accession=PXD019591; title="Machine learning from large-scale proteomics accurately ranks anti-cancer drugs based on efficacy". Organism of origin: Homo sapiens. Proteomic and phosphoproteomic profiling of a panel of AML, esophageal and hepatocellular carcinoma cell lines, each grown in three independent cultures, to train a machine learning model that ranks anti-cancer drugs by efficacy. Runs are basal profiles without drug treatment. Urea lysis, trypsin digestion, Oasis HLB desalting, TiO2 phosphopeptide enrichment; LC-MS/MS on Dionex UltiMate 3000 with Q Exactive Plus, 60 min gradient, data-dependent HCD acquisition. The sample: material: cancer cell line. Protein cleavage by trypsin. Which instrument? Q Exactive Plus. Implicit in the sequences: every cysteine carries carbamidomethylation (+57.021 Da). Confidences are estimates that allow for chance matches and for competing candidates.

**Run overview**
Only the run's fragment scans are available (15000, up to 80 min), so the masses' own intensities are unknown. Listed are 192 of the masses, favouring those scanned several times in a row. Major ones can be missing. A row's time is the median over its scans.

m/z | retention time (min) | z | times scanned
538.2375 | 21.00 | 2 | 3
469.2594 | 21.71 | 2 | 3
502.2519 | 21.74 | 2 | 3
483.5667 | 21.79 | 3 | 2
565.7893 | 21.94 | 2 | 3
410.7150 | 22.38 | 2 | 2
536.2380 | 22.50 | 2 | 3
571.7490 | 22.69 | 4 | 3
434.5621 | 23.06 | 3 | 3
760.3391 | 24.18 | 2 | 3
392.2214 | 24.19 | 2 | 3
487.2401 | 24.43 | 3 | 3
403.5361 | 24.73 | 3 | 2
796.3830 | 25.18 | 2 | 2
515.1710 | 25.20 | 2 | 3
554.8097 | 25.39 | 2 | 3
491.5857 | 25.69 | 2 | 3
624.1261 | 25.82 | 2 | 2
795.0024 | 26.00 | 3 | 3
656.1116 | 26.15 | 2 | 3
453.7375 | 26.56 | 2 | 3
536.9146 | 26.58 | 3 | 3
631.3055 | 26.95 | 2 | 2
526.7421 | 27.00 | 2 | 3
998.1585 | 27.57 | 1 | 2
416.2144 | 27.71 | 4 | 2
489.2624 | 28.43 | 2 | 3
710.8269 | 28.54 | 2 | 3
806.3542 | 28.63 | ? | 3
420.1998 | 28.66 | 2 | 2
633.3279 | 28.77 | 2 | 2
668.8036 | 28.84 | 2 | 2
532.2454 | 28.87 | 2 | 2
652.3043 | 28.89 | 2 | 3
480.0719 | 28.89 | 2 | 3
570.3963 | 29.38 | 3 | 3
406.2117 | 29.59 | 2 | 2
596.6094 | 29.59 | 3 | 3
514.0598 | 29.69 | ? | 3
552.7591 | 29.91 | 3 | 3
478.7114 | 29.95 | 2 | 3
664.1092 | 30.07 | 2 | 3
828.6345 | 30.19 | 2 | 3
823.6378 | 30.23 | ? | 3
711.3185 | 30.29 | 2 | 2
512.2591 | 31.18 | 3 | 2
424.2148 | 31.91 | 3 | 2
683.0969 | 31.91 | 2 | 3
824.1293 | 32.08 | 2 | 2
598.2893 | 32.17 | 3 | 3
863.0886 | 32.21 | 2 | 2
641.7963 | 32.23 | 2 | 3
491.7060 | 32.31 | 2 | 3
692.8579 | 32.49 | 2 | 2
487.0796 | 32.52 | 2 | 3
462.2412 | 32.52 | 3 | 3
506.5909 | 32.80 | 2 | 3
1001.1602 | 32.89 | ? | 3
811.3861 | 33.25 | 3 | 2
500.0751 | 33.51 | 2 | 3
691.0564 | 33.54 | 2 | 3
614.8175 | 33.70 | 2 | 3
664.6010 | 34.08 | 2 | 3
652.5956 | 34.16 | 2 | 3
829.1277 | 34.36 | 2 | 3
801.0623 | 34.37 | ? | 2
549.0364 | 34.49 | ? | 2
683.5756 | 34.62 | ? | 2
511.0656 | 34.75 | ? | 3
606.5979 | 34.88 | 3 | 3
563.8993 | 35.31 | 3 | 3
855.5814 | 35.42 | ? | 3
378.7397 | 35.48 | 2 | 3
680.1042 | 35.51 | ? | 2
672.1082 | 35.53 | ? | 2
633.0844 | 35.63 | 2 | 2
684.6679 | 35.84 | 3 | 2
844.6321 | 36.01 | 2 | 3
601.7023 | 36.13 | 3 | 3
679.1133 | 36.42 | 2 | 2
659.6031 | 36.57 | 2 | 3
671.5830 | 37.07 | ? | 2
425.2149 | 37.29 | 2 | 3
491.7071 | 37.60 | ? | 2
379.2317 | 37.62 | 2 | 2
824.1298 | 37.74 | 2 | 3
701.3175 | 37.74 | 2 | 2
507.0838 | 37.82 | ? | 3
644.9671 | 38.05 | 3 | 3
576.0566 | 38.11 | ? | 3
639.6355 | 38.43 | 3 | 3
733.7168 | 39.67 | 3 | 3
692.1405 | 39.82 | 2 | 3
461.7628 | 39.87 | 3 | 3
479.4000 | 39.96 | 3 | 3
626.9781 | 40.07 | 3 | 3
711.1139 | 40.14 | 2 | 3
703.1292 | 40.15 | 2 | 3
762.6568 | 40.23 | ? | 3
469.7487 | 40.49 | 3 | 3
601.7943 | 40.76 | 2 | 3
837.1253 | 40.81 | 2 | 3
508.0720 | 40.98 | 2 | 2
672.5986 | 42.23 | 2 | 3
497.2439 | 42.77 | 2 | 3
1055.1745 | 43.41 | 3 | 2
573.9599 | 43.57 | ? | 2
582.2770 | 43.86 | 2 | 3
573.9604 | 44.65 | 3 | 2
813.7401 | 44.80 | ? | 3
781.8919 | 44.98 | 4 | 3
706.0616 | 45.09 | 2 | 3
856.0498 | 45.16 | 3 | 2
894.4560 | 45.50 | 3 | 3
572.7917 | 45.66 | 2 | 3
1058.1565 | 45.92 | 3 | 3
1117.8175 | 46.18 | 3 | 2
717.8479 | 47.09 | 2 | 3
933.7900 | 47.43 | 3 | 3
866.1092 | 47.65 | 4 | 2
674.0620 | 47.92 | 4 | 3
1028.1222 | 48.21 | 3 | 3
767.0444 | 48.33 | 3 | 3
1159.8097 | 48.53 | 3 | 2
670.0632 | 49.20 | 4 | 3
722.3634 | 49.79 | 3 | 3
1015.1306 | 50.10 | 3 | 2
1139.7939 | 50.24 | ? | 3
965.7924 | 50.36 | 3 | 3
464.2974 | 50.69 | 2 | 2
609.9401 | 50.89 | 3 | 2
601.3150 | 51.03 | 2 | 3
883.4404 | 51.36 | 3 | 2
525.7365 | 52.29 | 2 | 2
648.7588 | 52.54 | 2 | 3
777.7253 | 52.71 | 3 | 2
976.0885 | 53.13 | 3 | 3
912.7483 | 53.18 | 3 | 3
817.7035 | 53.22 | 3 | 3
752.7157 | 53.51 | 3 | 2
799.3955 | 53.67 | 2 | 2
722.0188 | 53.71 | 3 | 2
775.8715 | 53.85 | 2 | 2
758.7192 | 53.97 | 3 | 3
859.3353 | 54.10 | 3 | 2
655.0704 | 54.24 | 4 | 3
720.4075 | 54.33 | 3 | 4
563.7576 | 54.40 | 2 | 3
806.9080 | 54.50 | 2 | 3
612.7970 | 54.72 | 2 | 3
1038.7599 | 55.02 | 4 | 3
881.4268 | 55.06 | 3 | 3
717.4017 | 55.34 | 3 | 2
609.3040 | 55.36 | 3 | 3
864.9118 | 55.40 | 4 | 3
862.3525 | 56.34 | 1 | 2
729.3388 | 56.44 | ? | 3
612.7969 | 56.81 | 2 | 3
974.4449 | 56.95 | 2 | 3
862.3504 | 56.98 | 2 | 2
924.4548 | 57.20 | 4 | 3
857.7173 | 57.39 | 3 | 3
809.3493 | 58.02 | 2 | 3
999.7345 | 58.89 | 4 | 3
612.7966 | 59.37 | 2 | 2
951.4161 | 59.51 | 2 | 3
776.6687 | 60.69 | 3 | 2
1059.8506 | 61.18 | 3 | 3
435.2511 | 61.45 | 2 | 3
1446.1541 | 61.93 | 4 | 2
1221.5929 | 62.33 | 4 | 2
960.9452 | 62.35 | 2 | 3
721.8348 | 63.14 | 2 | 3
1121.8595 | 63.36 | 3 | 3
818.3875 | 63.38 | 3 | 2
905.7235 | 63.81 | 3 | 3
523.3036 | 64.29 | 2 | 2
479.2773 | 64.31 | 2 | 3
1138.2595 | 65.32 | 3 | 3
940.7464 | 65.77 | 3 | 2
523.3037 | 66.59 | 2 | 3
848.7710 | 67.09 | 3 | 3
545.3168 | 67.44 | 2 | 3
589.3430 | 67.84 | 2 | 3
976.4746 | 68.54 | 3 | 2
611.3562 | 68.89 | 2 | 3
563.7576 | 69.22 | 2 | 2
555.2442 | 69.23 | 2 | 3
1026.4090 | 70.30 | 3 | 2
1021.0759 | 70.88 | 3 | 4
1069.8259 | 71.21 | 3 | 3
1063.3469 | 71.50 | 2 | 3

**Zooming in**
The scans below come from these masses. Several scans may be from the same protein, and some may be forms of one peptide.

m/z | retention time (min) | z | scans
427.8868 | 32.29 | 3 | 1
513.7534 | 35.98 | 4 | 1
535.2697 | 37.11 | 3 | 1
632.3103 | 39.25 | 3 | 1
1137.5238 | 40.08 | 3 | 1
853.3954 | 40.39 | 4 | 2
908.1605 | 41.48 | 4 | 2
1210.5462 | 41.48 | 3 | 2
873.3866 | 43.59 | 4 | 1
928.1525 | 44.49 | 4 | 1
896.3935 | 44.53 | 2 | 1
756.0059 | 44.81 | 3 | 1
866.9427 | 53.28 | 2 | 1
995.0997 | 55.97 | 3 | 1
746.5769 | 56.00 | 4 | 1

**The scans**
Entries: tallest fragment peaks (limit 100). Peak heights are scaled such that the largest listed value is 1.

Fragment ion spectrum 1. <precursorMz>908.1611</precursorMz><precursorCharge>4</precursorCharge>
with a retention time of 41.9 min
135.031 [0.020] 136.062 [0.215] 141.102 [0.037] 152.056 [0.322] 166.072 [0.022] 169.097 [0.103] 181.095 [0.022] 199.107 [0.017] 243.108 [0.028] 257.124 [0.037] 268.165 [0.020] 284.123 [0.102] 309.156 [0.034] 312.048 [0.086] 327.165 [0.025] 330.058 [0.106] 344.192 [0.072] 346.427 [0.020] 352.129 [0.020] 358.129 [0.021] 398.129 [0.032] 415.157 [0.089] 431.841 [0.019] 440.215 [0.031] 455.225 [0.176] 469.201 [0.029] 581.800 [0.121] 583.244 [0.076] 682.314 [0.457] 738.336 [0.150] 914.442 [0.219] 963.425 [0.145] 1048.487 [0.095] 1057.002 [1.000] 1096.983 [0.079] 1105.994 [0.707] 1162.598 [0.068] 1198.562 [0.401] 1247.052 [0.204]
Sequence: GGQGDPAVPTQQPADPSTPEQQNS[Phospho]PSGSEQFVRR
Estimated confidence: tentative, 60%
Source protein: Zinc finger protein 185 (ZNF185, O15231), if the peptide is right
Fragment matches: 1057.00 is y19-H3PO4(2+), 1105.99 is y19(2+), 682.31 is b8, 1198.56 is y22-H3PO4(2+), 914.44 is y16-H3PO4(2+), 455.23 is internal PTQQ, 963.43 is y16(2+), 581.80 is y10(2+), 169.10 is internal PA, 284.12 is internal DPA, 415.16 is b5, 1096.98 is y19-H2O(2+), 583.24 is b7, 1162.60 is y10, 257.12 is internal QQ, 141.10 is internal PA-CO, 309.16 is internal PTQ-H2O, 398.13 is b5-NH3, 243.11 is b3, 327.17 is internal PTQ, 181.10 is internal PT-H2O, 268.17 is internal PAV, 199.11 is internal PT

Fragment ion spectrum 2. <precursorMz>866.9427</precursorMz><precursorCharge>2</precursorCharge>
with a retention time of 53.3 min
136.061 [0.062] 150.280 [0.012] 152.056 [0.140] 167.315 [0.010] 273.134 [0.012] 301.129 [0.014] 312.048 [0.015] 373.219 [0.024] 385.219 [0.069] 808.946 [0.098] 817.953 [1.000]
Sequence: RIDFIPVS[Phospho]PAPSPTR
Estimated confidence: doubtful, 35%
Alternatives: RIDFIPVSPAPS[Phospho]PTR (doubtful, 25%)
Source protein: PPP2R1A-PPP2R2A-interacting phosphatase regulator 1 (PABIR1, Q96E09), if the peptide is right
Fragment matches under the best match: 817.95 is parent-H3PO4(2+), 385.22 is b3, 373.22 is y3

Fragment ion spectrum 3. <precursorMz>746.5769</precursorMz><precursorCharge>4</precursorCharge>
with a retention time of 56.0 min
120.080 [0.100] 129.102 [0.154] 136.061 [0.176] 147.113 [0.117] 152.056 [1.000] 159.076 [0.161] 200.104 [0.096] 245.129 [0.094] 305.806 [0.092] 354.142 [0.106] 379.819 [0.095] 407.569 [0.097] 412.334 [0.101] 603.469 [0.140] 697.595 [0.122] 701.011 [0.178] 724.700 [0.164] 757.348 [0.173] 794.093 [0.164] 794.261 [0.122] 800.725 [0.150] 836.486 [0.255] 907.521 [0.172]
Sequence: TGSGS[Phospho]PFAGNS[Phospho]PAREGEQDAASLKDVFK
Estimated confidence: tentative, 40%
Alternatives: TGS[Phospho]GSPFAGNS[Phospho]PAREGEQDAASLKDVFK (doubtful, 10%); TGS[Phospho]GS[Phospho]PFAGNSPAREGEQDAASLKDVFK (doubtful, 5%)
Source protein: Zinc finger CCCH domain-containing protein 4 (ZC3H4, Q9UPT8), if the peptide is right
Fragment matches under the best match: 836.49 is y7, 757.35 is y21(3+), 907.52 is y8, 159.08 is b2, 129.10 is y1-H2O, 147.11 is y1, 120.08 is imm(F)

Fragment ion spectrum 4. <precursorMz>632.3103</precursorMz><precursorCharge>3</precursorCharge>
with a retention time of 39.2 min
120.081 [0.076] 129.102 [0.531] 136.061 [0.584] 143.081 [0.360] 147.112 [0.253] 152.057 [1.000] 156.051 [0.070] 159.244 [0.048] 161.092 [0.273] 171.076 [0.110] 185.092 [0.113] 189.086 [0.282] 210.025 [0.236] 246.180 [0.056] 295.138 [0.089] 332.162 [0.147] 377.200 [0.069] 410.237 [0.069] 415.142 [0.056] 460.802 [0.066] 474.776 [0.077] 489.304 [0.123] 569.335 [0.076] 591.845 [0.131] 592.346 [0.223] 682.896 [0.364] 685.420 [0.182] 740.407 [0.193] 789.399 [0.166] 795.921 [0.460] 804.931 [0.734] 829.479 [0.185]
Sequence: STEDLS[Phospho]PQKSGPVGSVVK
Estimated confidence: confident, 99%
Source protein: Erbin (ERBIN, Q96RT1)
Fragment matches: 804.93 is y16-H3PO4(2+), 129.10 is y1-H2O, 682.90 is y14-H3PO4(2+), 189.09 is b2, 161.09 is a2, 147.11 is y1, 740.41 is y15-H3PO4(2+), 829.48 is y9, 685.42 is y7, 789.40 is y15(2+), 591.85 is y12(2+), 489.30 is y5, 171.08 is b2-H2O, 246.18 is y2, 415.14 is b4-H2O

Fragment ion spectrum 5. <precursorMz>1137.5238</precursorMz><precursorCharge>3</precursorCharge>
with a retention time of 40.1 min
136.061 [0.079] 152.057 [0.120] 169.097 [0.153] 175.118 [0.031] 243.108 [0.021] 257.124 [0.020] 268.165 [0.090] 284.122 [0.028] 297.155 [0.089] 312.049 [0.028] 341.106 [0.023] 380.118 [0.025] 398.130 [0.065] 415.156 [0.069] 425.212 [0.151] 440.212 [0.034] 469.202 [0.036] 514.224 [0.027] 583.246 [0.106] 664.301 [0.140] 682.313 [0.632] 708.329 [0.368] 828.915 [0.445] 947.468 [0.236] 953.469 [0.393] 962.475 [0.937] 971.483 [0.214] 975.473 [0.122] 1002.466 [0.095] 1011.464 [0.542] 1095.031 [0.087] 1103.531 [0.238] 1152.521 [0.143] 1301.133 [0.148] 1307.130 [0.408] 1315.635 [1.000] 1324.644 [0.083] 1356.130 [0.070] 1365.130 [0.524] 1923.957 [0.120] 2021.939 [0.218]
Sequence: GGQGDPAVPAQQPADPST[Phospho]PERQSSPSGSEQLVR
Estimated confidence: tentative, 40%
Alternatives: GGQGDPAVPAQQPADPS[Phospho]TPERQSSPSGSEQLVR (doubtful, 10%)
Source protein: Zinc finger protein 185 (ZNF185, O15231), if the peptide is right
Fragment matches under the best match: 962.48 is y18-H3PO4(2+), 682.31 is b8, 1011.46 is y18(2+), 1365.13 is y25(2+), 828.92 is y15(2+), 169.10 is internal PA, 425.21 is internal PAQQ, 664.30 is b8-H2O, 1923.96 is y18-H3PO4, 583.25 is b7, 1002.47 is y18-H2O(2+), 268.17 is internal PAV, 297.16 is internal PAQ, 1356.13 is y25-H2O(2+), 415.16 is b5, 398.13 is b5-NH3, 175.12 is y1, 284.12 is internal DPA, 243.11 is b3, 257.12 is internal QQ

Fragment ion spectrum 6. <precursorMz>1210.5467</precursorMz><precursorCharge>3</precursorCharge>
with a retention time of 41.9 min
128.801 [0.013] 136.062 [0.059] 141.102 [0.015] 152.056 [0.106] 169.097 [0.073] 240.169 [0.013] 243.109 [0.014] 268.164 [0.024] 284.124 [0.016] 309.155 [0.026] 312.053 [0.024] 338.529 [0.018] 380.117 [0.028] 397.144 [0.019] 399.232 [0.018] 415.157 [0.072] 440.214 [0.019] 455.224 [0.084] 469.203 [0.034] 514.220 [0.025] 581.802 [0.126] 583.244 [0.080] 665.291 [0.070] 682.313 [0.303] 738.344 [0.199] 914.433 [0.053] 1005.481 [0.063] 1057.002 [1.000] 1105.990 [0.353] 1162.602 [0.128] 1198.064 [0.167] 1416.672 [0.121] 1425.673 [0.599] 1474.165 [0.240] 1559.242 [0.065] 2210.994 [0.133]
Sequence: GGQGDPAVPTQQPADPSTPEQQNS[Phospho]PSGSEQFVRR
Estimated confidence: tentative, 55%
Source protein: Zinc finger protein 185 (ZNF185, O15231), if the peptide is right
Fragment matches: 1057.00 is y19-H3PO4(2+), 1425.67 is y26-H3PO4(2+), 1105.99 is y19(2+), 682.31 is b8, 2210.99 is y19, 1162.60 is y10, 581.80 is y10(2+), 455.22 is internal PTQQ, 583.24 is b7, 169.10 is internal PA, 415.16 is b5, 665.29 is y11(2+), 1559.24 is y29-H3PO4(2+), 914.43 is y16-H3PO4(2+), 268.16 is internal PAV, 397.14 is b5-H2O, 284.12 is internal DPA, 141.10 is internal PA-CO, 243.11 is b3

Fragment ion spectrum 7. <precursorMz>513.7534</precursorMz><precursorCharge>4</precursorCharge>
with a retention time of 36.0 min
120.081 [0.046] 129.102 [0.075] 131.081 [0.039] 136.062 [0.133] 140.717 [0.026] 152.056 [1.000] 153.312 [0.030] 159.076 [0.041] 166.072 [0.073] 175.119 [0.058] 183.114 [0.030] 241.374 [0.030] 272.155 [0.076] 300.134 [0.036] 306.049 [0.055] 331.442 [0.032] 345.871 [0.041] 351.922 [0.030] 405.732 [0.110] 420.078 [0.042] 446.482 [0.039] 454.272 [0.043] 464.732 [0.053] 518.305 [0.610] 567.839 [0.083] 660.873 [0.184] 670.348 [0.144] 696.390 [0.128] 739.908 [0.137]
Sequence: ATS[Phospho]FSSAGEVPKPRPPSTR
Estimated confidence: tentative, 40%
Alternatives: AT[Phospho]SFSSAGEVPKPRPPSTR (doubtful, 30%); ATSFS[Phospho]SAGEVPKPRPPSTR (doubtful, 15%)
Source protein: Zinc finger protein 185 (ZNF185, O15231)
Fragment matches under the best match: 518.31 is y9(2+), 660.87 is y12(2+), 739.91 is y14(2+), 696.39 is y13(2+), 405.73 is y7(2+), 567.84 is y10(2+), 175.12 is y1, 120.08 is imm(F), 159.08 is internal SA, 345.87 is y9(3+), 131.08 is internal SA-CO

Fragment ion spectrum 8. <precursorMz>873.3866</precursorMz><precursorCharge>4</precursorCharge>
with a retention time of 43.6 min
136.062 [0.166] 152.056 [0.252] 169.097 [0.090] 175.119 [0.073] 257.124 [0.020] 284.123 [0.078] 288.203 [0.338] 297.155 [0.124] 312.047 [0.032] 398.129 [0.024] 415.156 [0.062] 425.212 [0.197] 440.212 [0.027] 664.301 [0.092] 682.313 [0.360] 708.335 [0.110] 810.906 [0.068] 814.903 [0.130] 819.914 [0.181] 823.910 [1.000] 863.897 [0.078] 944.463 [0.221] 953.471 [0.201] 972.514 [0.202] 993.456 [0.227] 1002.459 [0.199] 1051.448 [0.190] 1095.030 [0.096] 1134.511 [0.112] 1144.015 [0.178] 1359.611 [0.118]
Sequence: GGQGDPAVPAQQPADPST[Phospho]PERQSS[Phospho]PSGSEQLVR
Estimated confidence: doubtful, 35%
Alternatives: GGQGDPAVPAQQPADPS[Phospho]TPERQSS[Phospho]PSGSEQLVR (doubtful, 10%); GGQGDPAVPAQQPADPST[Phospho]PERQS[Phospho]SPSGSEQLVR (doubtful, 10%)
Source protein: Zinc finger protein 185 (ZNF185, O15231), if the peptide is right
Fragment matches under the best match: 682.31 is b8, 972.51 is y9, 1002.46 is y18-H3PO4(2+), 425.21 is internal PAQQ, 1051.45 is y18(2+), 819.91 is y15-H3PO4(2+), 1144.02 is y21-H3PO4(2+), 297.16 is internal PAQ, 664.30 is b8-H2O, 284.12 is internal DPA, 175.12 is y1, 415.16 is b5, 398.13 is b5-NH3

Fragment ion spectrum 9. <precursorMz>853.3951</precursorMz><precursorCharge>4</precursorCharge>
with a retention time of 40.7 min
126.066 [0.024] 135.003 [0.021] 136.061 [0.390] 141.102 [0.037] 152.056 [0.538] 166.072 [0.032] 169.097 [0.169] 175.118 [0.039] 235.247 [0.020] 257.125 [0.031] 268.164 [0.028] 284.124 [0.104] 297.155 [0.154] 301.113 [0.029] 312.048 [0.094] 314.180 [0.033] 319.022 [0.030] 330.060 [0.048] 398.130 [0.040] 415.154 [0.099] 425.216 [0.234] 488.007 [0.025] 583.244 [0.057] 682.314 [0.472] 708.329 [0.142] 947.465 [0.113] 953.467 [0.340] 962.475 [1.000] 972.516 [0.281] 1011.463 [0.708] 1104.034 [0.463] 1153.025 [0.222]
Sequence: GGQGDPAVPAQQPADPSTPERQSS[Phospho]PSGSEQLVR
Estimated confidence: doubtful, 30%
Alternatives: GGQGDPAVPAQQPADPST[Phospho]PERQSSPSGSEQLVR (doubtful, 15%); GGQGDPAVPAQQPADPSTPERQS[Phospho]SPSGSEQLVR (doubtful, 10%); GGQGDPAVPAQQPADPS[Phospho]TPERQSSPSGSEQLVR (doubtful, 5%)
Source protein: Zinc finger protein 185 (ZNF185, O15231), if the peptide is right
Fragment matches under the best match: 962.48 is y18-H3PO4(2+), 1011.46 is y18(2+), 682.31 is b8, 1104.03 is y21-H3PO4(2+), 972.52 is y9, 425.22 is internal PAQQ, 1153.03 is y21(2+), 169.10 is internal PA, 297.16 is internal PAQ, 284.12 is internal DPA, 415.15 is b5, 583.24 is b7, 398.13 is b5-NH3, 175.12 is y1, 141.10 is internal PA-CO, 314.18 is y5-NH3(2+), 257.13 is internal QQ, 301.11 is internal QGD, 268.16 is internal PAV

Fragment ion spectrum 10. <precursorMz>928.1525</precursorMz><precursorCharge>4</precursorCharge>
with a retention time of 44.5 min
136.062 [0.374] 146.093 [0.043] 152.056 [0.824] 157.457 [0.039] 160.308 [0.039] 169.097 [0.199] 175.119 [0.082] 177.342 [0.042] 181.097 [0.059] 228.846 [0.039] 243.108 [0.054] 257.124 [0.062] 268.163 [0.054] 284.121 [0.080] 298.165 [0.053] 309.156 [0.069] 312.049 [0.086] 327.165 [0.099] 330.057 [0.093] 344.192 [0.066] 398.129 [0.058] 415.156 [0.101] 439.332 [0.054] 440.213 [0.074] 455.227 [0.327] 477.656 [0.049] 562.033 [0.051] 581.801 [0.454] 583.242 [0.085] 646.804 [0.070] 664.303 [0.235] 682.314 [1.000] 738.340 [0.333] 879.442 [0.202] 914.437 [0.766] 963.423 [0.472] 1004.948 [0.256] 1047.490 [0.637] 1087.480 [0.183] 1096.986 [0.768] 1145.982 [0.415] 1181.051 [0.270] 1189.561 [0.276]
Sequence: GGQGDPAVPTQQPADPST[Phospho]PEQQNS[Phospho]PSGSEQFVRR
Estimated confidence: fairly confident, 90%
Source protein: Zinc finger protein 185 (ZNF185, O15231)
Fragment matches: 682.31 is b8, 1096.99 is y19-H3PO4(2+), 914.44 is y16-H3PO4(2+), 963.42 is y16(2+), 581.80 is y10(2+), 1145.98 is y19(2+), 455.23 is internal PTQQ, 1004.95 is y17-H3PO4(2+), 664.30 is b8-H2O, 169.10 is internal PA, 415.16 is b5, 327.17 is internal PTQ, 583.24 is b7, 175.12 is y1, 309.16 is internal PTQ-H2O, 257.12 is internal QQ, 398.13 is b5-NH3, 243.11 is b3, 268.16 is internal PAV

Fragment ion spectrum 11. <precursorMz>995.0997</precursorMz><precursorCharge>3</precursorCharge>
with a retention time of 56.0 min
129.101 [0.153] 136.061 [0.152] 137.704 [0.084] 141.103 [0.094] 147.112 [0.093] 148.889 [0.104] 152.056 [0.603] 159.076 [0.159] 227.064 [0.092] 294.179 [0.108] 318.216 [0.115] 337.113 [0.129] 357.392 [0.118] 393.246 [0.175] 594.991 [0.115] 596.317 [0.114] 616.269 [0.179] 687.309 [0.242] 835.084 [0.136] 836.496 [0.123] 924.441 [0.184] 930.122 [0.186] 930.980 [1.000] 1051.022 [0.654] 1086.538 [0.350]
Sequence: TGSGS[Phospho]PFAGNS[Phospho]PAREGEQDAASLKDVFK
Estimated confidence: leaning, 70%
Alternatives: TGS[Phospho]GSPFAGNS[Phospho]PAREGEQDAASLKDVFK (doubtful, 20%)
Source protein: Zinc finger CCCH domain-containing protein 4 (ZC3H4, Q9UPT8)
Fragment matches under the best match: 930.98 is y17(2+), 1051.02 is y20-H3PO4(2+), 1086.54 is y21-H3PO4(2+), 687.31 is b8-H3PO4, 616.27 is b7-H3PO4, 393.25 is y3, 159.08 is b2, 129.10 is y1-H2O, 836.50 is y7, 294.18 is y2, 147.11 is y1

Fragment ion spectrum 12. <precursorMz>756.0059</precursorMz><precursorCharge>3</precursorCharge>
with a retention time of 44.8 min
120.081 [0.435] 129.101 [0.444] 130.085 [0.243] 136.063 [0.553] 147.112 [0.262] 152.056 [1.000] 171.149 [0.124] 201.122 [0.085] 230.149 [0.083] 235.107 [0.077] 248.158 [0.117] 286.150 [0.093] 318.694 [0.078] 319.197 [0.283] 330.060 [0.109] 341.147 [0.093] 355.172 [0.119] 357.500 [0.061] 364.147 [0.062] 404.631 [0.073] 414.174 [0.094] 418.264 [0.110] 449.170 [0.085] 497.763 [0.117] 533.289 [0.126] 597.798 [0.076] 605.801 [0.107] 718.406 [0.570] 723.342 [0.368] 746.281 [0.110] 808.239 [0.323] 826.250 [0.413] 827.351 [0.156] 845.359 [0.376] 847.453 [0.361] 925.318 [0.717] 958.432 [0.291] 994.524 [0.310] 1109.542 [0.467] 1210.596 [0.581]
Sequence: RES[Phospho]CGSSVLTDFEGKDVATK
Estimated confidence: leaning, 75%
Alternatives: RESCGS[Phospho]SVLTDFEGKDVATK (doubtful, 20%); RESCGSS[Phospho]VLTDFEGKDVATK (doubtful, 5%)
Source protein: Zinc finger protein 185 (ZNF185, O15231)
Fragment matches under the best match: 925.32 is b8-H2O, 1210.60 is y11, 718.41 is y7, 1109.54 is y10, 129.10 is y1-H2O, 120.08 is imm(F), 826.25 is b7-H2O, 845.36 is b8-H3PO4, 723.34 is parent-H3PO4(3+), 847.45 is y8, 994.52 is y9, 958.43 is b9-H3PO4, 319.20 is y3, 147.11 is y1, 130.09 is y1-NH3, 533.29 is y5, 355.17 is b3-H3PO4, 497.76 is y9(2+), 248.16 is y2, 746.28 is b7-H3PO4, 418.26 is y4, 605.80 is y11(2+), 286.15 is b2, 201.12 is y4-NH3(2+), 230.15 is y2-H2O, 364.15 is internal TDF

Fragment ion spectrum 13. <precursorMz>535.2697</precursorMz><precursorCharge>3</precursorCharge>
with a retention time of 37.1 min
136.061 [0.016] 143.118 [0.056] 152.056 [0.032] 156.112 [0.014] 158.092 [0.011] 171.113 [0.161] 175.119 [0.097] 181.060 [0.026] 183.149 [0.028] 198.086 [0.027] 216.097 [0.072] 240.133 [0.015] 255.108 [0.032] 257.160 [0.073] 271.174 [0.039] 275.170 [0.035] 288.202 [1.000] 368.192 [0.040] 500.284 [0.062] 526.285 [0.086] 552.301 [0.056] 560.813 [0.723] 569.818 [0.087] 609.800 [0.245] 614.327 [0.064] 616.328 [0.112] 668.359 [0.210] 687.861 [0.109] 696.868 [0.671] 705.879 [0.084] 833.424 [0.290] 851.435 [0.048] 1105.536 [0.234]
Sequence: LGSQPIRAS[Phospho]NPDLR
Estimated confidence: confident, 98%
Source protein: TRAF2 and NCK-interacting protein kinase (TNIK, Q9UKE5)
Fragment matches: 288.20 is y2, 560.81 is y10-H3PO4(2+), 696.87 is y13-H3PO4(2+), 609.80 is y10(2+), 668.36 is y12-H3PO4(2+), 171.11 is b2, 175.12 is y1, 216.10 is internal SQ, 614.33 is y5, 500.28 is y4, 552.30 is b11-H3PO4(2+), 143.12 is a2, 368.19 is b4-H2O, 271.17 is y2-NH3, 198.09 is internal SQ-H2O, 240.13 is b3-H2O, 158.09 is y1-NH3

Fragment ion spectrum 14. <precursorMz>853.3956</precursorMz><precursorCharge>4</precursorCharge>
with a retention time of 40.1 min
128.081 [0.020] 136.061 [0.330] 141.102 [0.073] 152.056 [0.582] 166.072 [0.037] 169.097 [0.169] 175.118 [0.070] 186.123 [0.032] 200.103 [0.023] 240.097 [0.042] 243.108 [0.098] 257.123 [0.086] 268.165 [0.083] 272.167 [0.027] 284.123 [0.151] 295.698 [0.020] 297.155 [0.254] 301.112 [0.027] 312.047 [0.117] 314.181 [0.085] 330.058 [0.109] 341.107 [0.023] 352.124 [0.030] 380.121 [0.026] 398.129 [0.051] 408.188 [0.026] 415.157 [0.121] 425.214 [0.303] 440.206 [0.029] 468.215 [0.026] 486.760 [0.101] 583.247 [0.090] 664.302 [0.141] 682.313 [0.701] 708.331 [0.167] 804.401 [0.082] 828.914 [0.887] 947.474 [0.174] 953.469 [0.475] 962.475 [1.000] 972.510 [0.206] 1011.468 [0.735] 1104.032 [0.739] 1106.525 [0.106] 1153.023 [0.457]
Sequence: GGQGDPAVPAQQPADPST[Phospho]PERQSSPSGSEQLVR
Estimated confidence: leaning, 65%
Alternatives: GGQGDPAVPAQQPADPS[Phospho]TPERQSSPSGSEQLVR (doubtful, 20%)
Source protein: Zinc finger protein 185 (ZNF185, O15231)
Fragment matches under the best match: 962.48 is y18-H3PO4(2+), 828.91 is y15(2+), 1104.03 is y21-H3PO4(2+), 1011.47 is y18(2+), 682.31 is b8, 1153.02 is y21(2+), 425.21 is internal PAQQ, 297.16 is internal PAQ, 972.51 is y9, 169.10 is internal PA, 284.12 is internal DPA, 664.30 is b8-H2O, 415.16 is b5, 1106.53 is b12, 486.76 is y9(2+), 243.11 is b3, 583.25 is b7, 257.12 is internal QQ, 314.18 is y5-NH3(2+), 268.17 is internal PAV, 141.10 is internal PA-CO, 175.12 is y1, 398.13 is b5-NH3, 301.11 is internal QGD, 200.10 is internal AQ

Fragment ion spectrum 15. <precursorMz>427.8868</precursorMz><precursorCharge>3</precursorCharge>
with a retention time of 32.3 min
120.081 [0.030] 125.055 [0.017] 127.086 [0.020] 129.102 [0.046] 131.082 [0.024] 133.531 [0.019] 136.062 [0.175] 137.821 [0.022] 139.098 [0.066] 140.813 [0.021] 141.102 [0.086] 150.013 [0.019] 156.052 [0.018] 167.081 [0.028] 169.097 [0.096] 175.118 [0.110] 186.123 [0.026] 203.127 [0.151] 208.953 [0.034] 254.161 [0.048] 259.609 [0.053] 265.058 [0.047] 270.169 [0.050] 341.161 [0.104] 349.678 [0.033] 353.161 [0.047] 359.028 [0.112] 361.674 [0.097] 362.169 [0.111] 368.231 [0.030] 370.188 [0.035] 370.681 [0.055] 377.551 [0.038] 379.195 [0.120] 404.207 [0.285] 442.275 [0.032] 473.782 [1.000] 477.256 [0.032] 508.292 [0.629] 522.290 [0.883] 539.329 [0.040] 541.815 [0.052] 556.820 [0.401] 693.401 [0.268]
Sequence: APS[Phospho]PRPGPGPLR
Estimated confidence: confident, 99%
Source protein: RelA-associated inhibitor (PPP1R13L, Q8WUF5)
Fragment matches: 473.78 is y9(2+), 508.29 is y10-H3PO4(2+), 556.82 is y11-H3PO4(2+), 404.21 is y11(3+), 693.40 is y7, 175.12 is y1, 169.10 is b2, 141.10 is a2, 270.17 is y5(2+), 254.16 is internal PR, 265.06 is internal PS[Phospho], 539.33 is y5, 442.28 is y4, 368.23 is y3-NH3

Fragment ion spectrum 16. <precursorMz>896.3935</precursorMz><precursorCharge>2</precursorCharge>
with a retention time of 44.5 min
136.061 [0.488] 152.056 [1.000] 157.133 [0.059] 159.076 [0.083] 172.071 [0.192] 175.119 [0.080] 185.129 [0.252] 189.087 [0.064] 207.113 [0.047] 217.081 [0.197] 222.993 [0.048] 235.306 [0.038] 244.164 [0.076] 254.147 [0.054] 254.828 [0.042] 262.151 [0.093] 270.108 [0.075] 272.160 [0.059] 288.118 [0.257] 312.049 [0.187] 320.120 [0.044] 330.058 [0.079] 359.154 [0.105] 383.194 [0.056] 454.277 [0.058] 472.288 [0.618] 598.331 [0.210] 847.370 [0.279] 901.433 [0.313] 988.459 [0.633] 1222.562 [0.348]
Sequence: IASEASFSSSEGS[Phospho]PLSR
Estimated confidence: fairly confident, 95%
Source protein: Centrosomal protein kizuna (KIZ, Q2M2Z5)
Fragment matches: 472.29 is y4, 1222.56 is y12-H3PO4, 901.43 is y9-H3PO4, 288.12 is internal ASE, 185.13 is b2, 598.33 is y6-H3PO4, 217.08 is internal SE, 359.15 is internal ASEA, 262.15 is y2, 159.08 is internal AS, 175.12 is y1, 244.16 is a3, 270.11 is internal ASE-H2O, 189.09 is internal SE-CO, 272.16 is b3, 157.13 is a2, 454.28 is y4-H2O, 383.19 is b4-H2O, 254.15 is b3-H2O

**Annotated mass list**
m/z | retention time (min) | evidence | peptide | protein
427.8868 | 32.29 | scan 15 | APS[Phospho]PRPGPGPLR | PPP1R13L
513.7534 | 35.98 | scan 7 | ATS[Phospho]FSSAGEVPKPRPPSTR (site uncertain) | ZNF185
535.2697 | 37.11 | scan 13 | LGSQPIRAS[Phospho]NPDLR | TNIK
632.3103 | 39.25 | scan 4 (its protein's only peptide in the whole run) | STEDLS[Phospho]PQKSGPVGSVVK | ERBIN (rests on one peptide)
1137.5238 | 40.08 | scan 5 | GGQGDPAVPAQQPADPST[Phospho]PERQSSPSGSEQLVR (only a guess) | ZNF185, if the peptide is right
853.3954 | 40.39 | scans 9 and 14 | GGQGDPAVPAQQPADPST[Phospho]PERQSSPSGSEQLVR (site uncertain) | ZNF185
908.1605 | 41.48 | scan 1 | GGQGDPAVPTQQPADPSTPEQQNS[Phospho]PSGSEQFVRR (uncertain) | ZNF185, if the peptide is right
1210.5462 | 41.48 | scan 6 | GGQGDPAVPTQQPADPSTPEQQNS[Phospho]PSGSEQFVRR (uncertain) | ZNF185, if the peptide is right
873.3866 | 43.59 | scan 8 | GGQGDPAVPAQQPADPST[Phospho]PERQSS[Phospho]PSGSEQLVR (only a guess) | ZNF185, if the peptide is right
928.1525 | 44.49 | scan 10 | GGQGDPAVPTQQPADPST[Phospho]PEQQNS[Phospho]PSGSEQFVRR | ZNF185
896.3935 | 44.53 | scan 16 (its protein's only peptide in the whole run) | IASEASFSSSEGS[Phospho]PLSR | KIZ (rests on one peptide)
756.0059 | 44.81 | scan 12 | RES[Phospho]CGSSVLTDFEGKDVATK (site uncertain) | ZNF185
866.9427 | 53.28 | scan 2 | RIDFIPVS[Phospho]PAPSPTR (only a guess) | PABIR1, if the peptide is right
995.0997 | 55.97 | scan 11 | TGSGS[Phospho]PFAGNS[Phospho]PAREGEQDAASLKDVFK (site uncertain) | ZC3H4
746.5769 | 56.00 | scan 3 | TGSGS[Phospho]PFAGNS[Phospho]PAREGEQDAASLKDVFK (only a guess) | ZC3H4, if the peptide is right

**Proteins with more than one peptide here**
- Scans 7, 10, 12 and 14: 4 peptides of Zinc finger protein 185 (ZNF185, O15231). These scans cover residues 62-80, 430-482 and 496-529 of its 689 residues. Scans 1, 5, 6, 8 and 9 may belong here too.